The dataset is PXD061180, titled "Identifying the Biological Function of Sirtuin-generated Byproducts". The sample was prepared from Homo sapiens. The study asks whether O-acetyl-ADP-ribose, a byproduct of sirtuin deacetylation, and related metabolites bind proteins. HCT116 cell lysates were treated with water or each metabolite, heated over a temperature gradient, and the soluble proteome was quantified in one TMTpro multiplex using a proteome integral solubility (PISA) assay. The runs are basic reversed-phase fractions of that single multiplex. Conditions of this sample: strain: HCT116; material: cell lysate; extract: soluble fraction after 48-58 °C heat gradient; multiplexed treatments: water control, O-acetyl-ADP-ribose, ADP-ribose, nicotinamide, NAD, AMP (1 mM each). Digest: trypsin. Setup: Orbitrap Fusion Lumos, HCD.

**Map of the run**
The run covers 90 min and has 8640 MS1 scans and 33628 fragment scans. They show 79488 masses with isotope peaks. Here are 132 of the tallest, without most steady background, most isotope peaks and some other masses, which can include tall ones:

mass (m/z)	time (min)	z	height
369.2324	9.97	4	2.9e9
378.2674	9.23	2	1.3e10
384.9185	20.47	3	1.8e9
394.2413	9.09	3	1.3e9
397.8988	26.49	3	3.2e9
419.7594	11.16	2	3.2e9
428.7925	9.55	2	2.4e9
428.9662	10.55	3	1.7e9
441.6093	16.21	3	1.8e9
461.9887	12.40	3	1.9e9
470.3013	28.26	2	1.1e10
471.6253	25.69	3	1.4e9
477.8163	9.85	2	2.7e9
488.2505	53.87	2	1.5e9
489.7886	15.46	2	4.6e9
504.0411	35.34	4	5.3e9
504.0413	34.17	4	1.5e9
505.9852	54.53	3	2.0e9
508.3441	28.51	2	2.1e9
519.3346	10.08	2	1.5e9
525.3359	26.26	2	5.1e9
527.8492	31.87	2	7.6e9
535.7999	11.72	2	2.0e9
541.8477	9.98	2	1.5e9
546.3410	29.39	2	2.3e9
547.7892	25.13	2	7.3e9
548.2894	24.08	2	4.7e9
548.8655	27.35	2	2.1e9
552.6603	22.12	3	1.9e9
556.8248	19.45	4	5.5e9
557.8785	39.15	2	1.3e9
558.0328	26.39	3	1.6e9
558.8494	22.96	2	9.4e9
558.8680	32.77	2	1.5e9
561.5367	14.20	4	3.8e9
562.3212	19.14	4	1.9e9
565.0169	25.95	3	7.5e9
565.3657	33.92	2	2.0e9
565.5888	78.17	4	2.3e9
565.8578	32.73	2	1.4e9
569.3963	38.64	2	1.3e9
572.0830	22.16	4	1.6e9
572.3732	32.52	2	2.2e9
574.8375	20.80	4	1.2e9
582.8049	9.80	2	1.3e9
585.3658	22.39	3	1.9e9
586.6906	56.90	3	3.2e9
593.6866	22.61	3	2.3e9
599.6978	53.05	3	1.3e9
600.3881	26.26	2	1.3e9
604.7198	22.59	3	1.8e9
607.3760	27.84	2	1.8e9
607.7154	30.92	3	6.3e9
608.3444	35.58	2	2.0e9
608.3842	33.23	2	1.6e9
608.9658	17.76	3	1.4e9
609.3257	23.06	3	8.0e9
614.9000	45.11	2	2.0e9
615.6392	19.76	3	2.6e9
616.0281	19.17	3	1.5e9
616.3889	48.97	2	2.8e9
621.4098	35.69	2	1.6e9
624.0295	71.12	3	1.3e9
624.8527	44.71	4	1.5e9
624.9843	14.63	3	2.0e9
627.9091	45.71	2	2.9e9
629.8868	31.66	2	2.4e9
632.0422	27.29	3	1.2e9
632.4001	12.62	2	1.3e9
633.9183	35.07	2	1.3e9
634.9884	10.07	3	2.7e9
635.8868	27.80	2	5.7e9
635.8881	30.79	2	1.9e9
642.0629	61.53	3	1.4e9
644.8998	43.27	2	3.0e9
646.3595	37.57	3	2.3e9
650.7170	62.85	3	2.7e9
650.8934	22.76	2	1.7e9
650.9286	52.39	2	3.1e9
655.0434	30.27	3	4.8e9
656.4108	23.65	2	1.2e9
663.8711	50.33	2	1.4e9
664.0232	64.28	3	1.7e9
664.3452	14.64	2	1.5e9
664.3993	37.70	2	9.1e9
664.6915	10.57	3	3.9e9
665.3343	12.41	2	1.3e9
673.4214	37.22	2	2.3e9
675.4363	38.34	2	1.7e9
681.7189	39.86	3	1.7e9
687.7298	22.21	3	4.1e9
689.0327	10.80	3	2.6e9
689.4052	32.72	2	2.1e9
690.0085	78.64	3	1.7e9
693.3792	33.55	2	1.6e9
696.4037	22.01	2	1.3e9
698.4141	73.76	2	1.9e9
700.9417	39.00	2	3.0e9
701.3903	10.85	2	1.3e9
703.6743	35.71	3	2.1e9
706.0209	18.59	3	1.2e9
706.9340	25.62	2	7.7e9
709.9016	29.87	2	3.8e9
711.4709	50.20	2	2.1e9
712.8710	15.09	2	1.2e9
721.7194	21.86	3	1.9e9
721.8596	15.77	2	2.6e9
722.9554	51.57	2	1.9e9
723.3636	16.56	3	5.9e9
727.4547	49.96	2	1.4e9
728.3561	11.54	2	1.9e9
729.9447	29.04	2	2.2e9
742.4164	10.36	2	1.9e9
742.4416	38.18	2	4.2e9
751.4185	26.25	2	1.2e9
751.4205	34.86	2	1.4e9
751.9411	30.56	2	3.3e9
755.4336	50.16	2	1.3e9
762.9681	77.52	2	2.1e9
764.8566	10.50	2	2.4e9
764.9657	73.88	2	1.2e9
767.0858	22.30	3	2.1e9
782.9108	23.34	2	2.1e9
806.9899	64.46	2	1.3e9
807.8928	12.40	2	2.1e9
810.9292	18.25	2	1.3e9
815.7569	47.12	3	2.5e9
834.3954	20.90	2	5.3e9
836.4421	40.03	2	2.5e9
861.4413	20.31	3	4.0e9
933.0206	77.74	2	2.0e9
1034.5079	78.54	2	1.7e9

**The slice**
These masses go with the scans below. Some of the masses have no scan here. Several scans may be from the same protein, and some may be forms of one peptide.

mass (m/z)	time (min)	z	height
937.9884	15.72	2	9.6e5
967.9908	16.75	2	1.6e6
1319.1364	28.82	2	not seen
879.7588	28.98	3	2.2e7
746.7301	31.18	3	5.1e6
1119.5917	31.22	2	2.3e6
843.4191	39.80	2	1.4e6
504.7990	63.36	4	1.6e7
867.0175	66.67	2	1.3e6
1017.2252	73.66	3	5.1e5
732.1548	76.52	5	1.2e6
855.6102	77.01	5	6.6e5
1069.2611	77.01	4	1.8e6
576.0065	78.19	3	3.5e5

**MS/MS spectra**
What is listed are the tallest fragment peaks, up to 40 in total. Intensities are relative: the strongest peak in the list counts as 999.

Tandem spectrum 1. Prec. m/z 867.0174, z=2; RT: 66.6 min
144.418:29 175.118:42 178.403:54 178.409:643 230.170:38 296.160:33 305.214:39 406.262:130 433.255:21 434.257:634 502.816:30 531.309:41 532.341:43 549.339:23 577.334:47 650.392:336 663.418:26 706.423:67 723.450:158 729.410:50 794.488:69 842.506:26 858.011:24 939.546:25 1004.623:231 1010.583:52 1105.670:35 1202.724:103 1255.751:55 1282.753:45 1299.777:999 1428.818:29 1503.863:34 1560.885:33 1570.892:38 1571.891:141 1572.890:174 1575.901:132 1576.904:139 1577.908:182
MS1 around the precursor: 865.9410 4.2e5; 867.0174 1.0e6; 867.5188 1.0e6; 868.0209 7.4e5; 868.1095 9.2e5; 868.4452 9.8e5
Annotation:
- 175.118: y1 +R
- 723.450: y6
- 794.488: y7 +A
- 1004.623: y9 +PI
- 502.816: y9++
- 1105.670: y10 +T
- 1202.724: y11 +P
- 1299.777: y12 +P
- 650.392: y12++
- 434.257: b1 +(tmtpro)-E
- 531.309: b2 +P
- 729.410: b4 +PT
- 939.546: b6 +PI
- 1010.583: b7 +A
- 706.423: y6-NH3
- 1282.753: y12-NH3
- 406.262: a1
- 858.011: parent-H2O++
- 296.160: internal PPT
- 549.339: internal PPQLL
- 577.334: internal PPTPIA
- 305.214: tag ion
Best match: (tmtpro)-EPPTPIAPPQLLR
Match confidence: 99%
Source protein: Receptor-type tyrosine-protein phosphatase U (PTPRU, Q92729)

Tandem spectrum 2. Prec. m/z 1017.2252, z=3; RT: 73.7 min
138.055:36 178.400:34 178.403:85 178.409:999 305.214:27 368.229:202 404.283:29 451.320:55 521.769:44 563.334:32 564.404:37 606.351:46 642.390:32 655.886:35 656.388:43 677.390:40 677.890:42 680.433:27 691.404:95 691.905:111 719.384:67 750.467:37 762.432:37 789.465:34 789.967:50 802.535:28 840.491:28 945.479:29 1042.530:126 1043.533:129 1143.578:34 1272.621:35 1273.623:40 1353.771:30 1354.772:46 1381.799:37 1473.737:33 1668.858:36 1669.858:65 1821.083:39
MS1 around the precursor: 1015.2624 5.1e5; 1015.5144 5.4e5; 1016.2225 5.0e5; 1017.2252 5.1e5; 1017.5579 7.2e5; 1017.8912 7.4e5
Annotation:
- 451.320: y1 +K(tmtpro)
- 564.404: y2 +L
- 750.467: y4 +AD
- 404.283: b1 +(tmtpro)-V
- 802.535: b5
- 563.334: b8++ +HGE
- 1353.771: b10 +ID
- 677.390: b10++
- 305.214: tag ion
- 677.890: b10++ 13C
- 1354.772: b10 13C
Best match: (tmtpro)-VVVTVHGEIDPATGM(ox)VM(ox)NLADLK(tmtpro)
Match confidence: 90%
Source protein: 6-pyruvoyl tetrahydrobiopterin synthase (PTS, Q03393)

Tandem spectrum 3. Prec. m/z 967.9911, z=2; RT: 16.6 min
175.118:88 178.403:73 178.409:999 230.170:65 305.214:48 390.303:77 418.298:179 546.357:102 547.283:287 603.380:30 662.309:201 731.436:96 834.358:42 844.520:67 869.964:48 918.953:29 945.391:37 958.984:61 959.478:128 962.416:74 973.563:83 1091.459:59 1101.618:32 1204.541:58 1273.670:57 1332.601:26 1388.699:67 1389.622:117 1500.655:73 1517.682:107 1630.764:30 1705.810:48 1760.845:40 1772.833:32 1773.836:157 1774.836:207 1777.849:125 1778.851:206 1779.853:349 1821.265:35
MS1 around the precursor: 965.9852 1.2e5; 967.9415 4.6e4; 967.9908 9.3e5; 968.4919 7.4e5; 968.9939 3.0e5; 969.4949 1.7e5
Annotation:
- 175.118: y1 +R
- 547.283: y5
- 662.309: y6 +D
- 834.358: y8 +GD
- 962.416: y9 +Q
- 1091.459: y10 +E
- 1204.541: y11 +L
- 1332.601: y12 +Q
- 1389.622: y13 +G
- 1517.682: y14 +Q
- 418.298: b1 +(tmtpro)-L
- 546.357: b2 +Q
- 603.380: b3 +G
- 731.436: b4 +Q
- 844.520: b5 +L
- 973.563: b6 +E
- 1101.618: b7 +Q
- 1273.670: b9 +GD
- 1388.699: b10 +D
- 1760.845: b14
- 945.391: y9-NH3
- 1500.655: y14-NH3
- 390.303: a1
- 958.984: parent-H2O++
- 959.478: parent-NH3++
- 305.214: tag ion
Best match: (tmtpro)-LQGQLEQGDDTAAER
Match confidence: 99%
Source protein: ATP-binding cassette sub-family F member 1 (ABCF1, Q8NE71)

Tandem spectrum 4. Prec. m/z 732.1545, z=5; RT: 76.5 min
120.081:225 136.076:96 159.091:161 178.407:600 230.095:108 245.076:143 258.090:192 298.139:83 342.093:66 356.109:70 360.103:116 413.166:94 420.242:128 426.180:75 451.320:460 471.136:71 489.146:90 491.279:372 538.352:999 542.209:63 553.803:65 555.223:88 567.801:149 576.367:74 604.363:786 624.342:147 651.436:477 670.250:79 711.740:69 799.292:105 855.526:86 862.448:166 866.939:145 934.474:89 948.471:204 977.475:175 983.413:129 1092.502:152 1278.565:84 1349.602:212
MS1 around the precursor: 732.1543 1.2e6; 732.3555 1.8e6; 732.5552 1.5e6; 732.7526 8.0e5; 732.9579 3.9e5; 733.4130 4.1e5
Annotation:
- 451.320: y1 +K(tmtpro)
- 538.352: y2 +S
- 651.436: y3 +L
- 855.526: y5 +GF
- 420.242: b1 +(tmtpro)-D
- 491.279: b2 +A
- 604.363: b3 +I
- 862.448: b5 +EE
- 977.475: b6 +D
- 1092.502: b7 +D
- 1278.565: b9 +EG
- 1349.602: b10 +A
- 576.367: a3
- 230.095: internal PC(cam)-CO
- 245.076: internal ED
- 258.090: internal PC(cam)
- 298.139: internal PAE
- 342.093: internal EDD-H2O
- 360.103: internal EDD
- 413.166: internal PAED
- 426.180: internal APC(cam)P
- 489.146: internal EEDD
- 542.209: internal PAEDE
- 555.223: internal PC(cam)PAE
- 670.250: internal PC(cam)PAED
- 120.081: imm(F)
Best match: (tmtpro)-DAIEEDDEGAPC(cam)PAEDELALQDNGFLSK(tmtpro)
Match confidence: 90%
Source protein: Isoform 2 of Protrudin (ZFYVE27, Q5T4F4-2) (or a close relative)

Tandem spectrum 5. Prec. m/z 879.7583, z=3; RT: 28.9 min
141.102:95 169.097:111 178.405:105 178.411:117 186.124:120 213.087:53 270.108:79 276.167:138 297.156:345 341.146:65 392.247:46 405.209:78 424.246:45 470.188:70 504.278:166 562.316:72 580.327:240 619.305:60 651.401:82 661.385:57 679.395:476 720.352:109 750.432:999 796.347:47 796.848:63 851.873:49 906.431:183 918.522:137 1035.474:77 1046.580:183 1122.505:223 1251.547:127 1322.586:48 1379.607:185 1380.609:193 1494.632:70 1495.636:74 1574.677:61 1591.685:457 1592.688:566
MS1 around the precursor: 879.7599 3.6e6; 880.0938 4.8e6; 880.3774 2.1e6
Annotation:
- 276.167: y2 +TR
- 405.209: y3 +E
- 504.278: y4 +V
- 619.305: y5 +D
- 720.352: y6 +T
- 906.431: y7 +W
- 1035.474: y8 +E
- 1122.505: y9 +S
- 1251.547: y10 +E
- 1322.586: y11 +A
- 1379.607: y12 +G
- 1494.632: y13 +D
- 1591.685: y14 +P
- 796.347: y14++
- 392.247: b1 +(tmtpro)-S
- 580.327: b3 +ST
- 679.395: b4 +V
- 750.432: b5 +A
- 918.522: b7 +PA
- 1046.580: b8 +Q
- 562.316: b3-H2O
- 661.385: b4-H2O
- 651.401: a4
- 141.102: internal AP-CO
- 169.097: internal AP
- 213.087: internal PD
- 270.108: internal PDG
- 297.156: internal PAQ
- 341.146: internal QPD
- 470.188: internal PDGAE
- 796.848: y14++ 13C
- 1380.609: y12 13C
- 1495.636: y13 13C
- 1592.688: y14 13C
Best match: (tmtpro)-SSTVAPAQPDGAESEWTDVETR
Match confidence: 99%
Source protein: Kinesin-like protein KIF23 (KIF23, Q02241)

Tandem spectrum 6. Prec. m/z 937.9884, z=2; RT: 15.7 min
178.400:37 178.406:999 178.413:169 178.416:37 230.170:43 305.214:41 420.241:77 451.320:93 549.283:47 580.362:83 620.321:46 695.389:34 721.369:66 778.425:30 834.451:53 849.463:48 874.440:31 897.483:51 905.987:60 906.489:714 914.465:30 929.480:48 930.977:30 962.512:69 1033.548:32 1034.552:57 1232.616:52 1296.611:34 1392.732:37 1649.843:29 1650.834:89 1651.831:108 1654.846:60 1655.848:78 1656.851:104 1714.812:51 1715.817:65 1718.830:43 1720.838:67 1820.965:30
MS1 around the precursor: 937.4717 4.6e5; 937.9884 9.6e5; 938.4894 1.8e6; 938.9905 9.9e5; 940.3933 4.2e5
Annotation:
- 451.320: y1 +K(tmtpro)
- 580.362: y2 +E
- 695.389: y3 +D
- 420.241: b1 +(tmtpro)-D
- 549.283: b2 +E
- 620.321: b3 +A
- 721.369: b4 +T
- 834.451: b5 +L
- 962.512: b6 +Q
- 1033.548: b7 +A
- 778.425: y4-CH4SO
- 849.463: y5-CH4SO
- 905.987: parent-CH4SO++
- 929.480: parent-NH3++
- 305.214: tag ion
Best match: (tmtpro)-DEATLQAM(ox)DEK(tmtpro)
Match confidence: 99%
Source protein: Kynurenine--oxoglutarate transaminase 1 (KYAT1, Q16773)

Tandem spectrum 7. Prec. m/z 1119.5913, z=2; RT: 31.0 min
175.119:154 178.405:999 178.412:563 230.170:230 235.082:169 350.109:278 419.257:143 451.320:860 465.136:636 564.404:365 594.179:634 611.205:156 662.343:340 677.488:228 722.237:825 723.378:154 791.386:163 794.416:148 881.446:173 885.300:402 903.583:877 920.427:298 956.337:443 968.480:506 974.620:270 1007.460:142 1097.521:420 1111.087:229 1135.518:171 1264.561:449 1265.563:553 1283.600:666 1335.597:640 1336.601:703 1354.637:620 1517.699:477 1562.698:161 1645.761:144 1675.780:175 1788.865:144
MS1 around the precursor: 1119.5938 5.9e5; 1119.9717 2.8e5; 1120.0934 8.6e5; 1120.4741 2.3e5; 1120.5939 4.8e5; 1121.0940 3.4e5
Annotation:
- 451.320: y1 +K(tmtpro)
- 564.404: y2 +L
- 677.488: y3 +L
- 903.583: y5 +PE
- 974.620: y6 +A
- 419.257: b1 +(tmtpro)-N
- 662.343: b3 +QD
- 791.386: b4 +E
- 920.427: b5 +E
- 1007.460: b6 +S
- 1135.518: b7 +Q
- 1264.561: b8 +E
- 1335.597: b9 +A
- 1111.087: parent-NH3++
- 1265.563: b8 13C
- 1336.601: b9 13C
Best match: (tmtpro)-NQDEESQEAPELLK(tmtpro)
Match confidence: 99%
Source protein: ATP-binding cassette sub-family F member 1 (ABCF1, Q8NE71)

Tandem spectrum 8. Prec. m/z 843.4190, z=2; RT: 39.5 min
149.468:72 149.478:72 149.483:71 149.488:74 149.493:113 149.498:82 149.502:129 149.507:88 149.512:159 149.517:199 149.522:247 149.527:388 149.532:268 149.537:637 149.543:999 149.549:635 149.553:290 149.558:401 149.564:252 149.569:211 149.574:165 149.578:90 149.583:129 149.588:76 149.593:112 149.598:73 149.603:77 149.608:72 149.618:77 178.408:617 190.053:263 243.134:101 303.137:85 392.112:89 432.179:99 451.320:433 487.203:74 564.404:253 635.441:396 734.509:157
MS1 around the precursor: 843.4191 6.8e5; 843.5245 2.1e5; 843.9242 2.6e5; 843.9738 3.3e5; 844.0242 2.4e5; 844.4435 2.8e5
Annotation:
- 451.320: y1 +K(tmtpro)
- 564.404: y2 +I
- 635.441: y3 +A
- 734.509: y4 +V
- 190.053: b1 +(ac)-M(ox)
- 303.137: b2 +L
- 432.179: b3 +E
Best match: (ac)-M(ox)LEEDM(ox)EVAIK(tmtpro)
Match confidence: 99%
Source protein: Ras-related protein Rab-23 (RAB23, Q9ULC3)

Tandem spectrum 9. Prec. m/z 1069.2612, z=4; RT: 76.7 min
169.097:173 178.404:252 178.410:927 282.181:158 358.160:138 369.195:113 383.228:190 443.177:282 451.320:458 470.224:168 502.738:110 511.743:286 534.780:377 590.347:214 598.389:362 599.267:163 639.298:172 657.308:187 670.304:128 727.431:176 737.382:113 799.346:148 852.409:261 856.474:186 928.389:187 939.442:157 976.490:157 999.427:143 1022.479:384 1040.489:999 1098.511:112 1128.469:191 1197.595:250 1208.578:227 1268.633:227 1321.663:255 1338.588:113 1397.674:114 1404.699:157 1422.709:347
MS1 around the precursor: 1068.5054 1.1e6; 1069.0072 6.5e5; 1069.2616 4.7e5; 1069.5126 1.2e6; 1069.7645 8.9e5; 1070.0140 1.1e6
Annotation:
- 451.320: y1 +K(tmtpro)
- 598.389: y2 +F
- 727.431: y3 +E
- 856.474: y4 +E
- 534.780: y6++ +PD
- 1197.595: y7 +E
- 1268.633: y8 +A
- 1397.674: y9 +E
- 1098.511: y17++
- 590.347: b3 +(tmtpro)-DGL
- 737.382: b4 +M(ox)
- 852.409: b5 +D
- 939.442: b6 +S
- 1040.489: b7 +T
- 1208.578: b9 +PA
- 1321.663: b10 +L
- 1422.709: b11 +T
- 976.490: b7-CH4SO
- 1022.479: b7-H2O
- 1404.699: b11-H2O
- 169.097: internal PA
- 282.181: internal PAL
- 358.160: internal EDL
- 383.228: internal TPAL
- 443.177: internal PTED
- 470.224: internal PGSVE
- 599.267: internal PGSVEE
- 657.308: internal PTEDLT
Best match: (tmtpro)-DGLM(ox)DSTPALTPTEDLTPGSVEEAEEAEPDEEFK(tmtpro)
Match confidence: 99%
Source protein: Isoform 2 of Protrudin (ZFYVE27, Q5T4F4-2) (or a close relative)

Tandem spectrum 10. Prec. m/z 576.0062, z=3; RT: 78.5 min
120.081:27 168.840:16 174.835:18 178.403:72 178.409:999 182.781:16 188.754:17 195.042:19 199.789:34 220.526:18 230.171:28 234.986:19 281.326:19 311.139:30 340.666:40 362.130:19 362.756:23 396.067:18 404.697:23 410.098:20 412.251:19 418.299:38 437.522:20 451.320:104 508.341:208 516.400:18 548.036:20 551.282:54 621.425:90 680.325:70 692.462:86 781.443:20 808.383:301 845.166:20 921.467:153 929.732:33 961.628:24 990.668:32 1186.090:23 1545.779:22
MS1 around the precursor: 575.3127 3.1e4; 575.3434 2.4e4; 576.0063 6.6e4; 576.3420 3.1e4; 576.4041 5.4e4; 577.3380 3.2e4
Annotation:
- 451.320: y1 +K(tmtpro)
- 508.341: y2 +G
- 621.425: y3 +L
- 692.462: y4 +A
- 551.282: b2 +(tmtpro)-DM
- 680.325: b3 +E
- 808.383: b4 +Q
- 921.467: b5 +L
Best match: (tmtpro)-DMEQLLALGK(tmtpro)
Match confidence: 99%
Source protein: ATP-dependent DNA helicase DDX11 (DDX11, Q96FC9) (or a close relative)

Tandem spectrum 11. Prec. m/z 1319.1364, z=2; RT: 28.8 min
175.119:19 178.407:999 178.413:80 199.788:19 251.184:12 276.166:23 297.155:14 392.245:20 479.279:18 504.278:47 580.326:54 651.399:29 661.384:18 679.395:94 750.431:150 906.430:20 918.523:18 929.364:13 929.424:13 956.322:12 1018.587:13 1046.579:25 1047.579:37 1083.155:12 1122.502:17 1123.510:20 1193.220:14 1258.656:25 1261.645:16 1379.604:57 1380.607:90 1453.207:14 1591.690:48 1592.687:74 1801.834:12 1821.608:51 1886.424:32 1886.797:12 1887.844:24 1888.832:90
The same neutral mass as scan 5, at another charge and at about the same time. Recurring here: scan 5's b7, b8, y2, y4, y7, y9, y12 and y14.
Annotation:
- 175.119: y1 +R
- 276.166: y2 +T
- 504.278: y4 +VE
- 906.430: y7 +WTD
- 1122.502: y9 +SE
- 1379.604: y12 +GAE
- 1591.690: y14 +PD
- 1887.844: y17 +PAQ
- 1123.510: y21++
- 392.245: b1 +(tmtpro)-S
- 479.279: b2 +S
- 580.326: b3 +T
- 679.395: b4 +V
- 750.431: b5 +A
- 918.523: b7 +PA
- 1046.579: b8 +Q
- 1258.656: b10 +PD
- 661.384: b4-H2O
- 651.399: a4
- 1018.587: a8
- 297.155: internal PAQ
- 1380.607: y12 13C
- 1592.687: y14 13C
Best match: (tmtpro)-SSTVAPAQPDGAESEWTDVETR
Match confidence: 99%
Source protein: Kinesin-like protein KIF23 (KIF23, Q02241)

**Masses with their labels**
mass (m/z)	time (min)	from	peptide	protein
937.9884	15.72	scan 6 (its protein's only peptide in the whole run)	(tmtpro)-DEATLQAM(ox)DEK(tmtpro)	KYAT1 (rests on one peptide)
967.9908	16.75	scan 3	(tmtpro)-LQGQLEQGDDTAAER	ABCF1
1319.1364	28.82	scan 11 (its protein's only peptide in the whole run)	(tmtpro)-SSTVAPAQPDGAESEWTDVETR	KIF23 (rests on one peptide)
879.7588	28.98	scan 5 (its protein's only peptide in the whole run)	(tmtpro)-SSTVAPAQPDGAESEWTDVETR	KIF23 (rests on one peptide)
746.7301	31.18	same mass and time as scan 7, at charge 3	(tmtpro)-NQDEESQEAPELLK(tmtpro)	ABCF1
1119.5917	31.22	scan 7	(tmtpro)-NQDEESQEAPELLK(tmtpro)	ABCF1
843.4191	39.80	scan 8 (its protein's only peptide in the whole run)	(ac)-M(ox)LEEDM(ox)EVAIK(tmtpro)	RAB23 (rests on one peptide)
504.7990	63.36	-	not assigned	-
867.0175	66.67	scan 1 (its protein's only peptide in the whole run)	(tmtpro)-EPPTPIAPPQLLR	PTPRU (rests on one peptide)
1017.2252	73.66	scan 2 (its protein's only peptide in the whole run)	(tmtpro)-VVVTVHGEIDPATGM(ox)VM(ox)NLADLK(tmtpro)	PTS (rests on one peptide)
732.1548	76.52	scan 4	(tmtpro)-DAIEEDDEGAPC(cam)PAEDELALQDNGFLSK(tmtpro)	ZFYVE27 (or a close relative)
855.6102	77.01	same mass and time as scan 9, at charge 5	(tmtpro)-DGLM(ox)DSTPALTPTEDLTPGSVEEAEEAEPDEEFK(tmtpro)	ZFYVE27 (or a close relative)
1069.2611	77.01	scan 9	(tmtpro)-DGLM(ox)DSTPALTPTEDLTPGSVEEAEEAEPDEEFK(tmtpro)	ZFYVE27 (or a close relative)
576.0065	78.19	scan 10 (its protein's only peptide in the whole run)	(tmtpro)-DMEQLLALGK(tmtpro)	DDX11 (or a close relative) (rests on one peptide)

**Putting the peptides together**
- Scans 3 and 7: 2 peptides of ATP-binding cassette sub-family F member 1 (ABCF1, Q8NE71). These scans cover residues 397-411 and 590-603 of its 845 residues.
- Scans 4 and 9: 2 peptides of Isoform 2 of Protrudin (ZFYVE27, Q5T4F4-2). These scans cover residues 255-316 of its 404 residues. Each could also come from a close relative.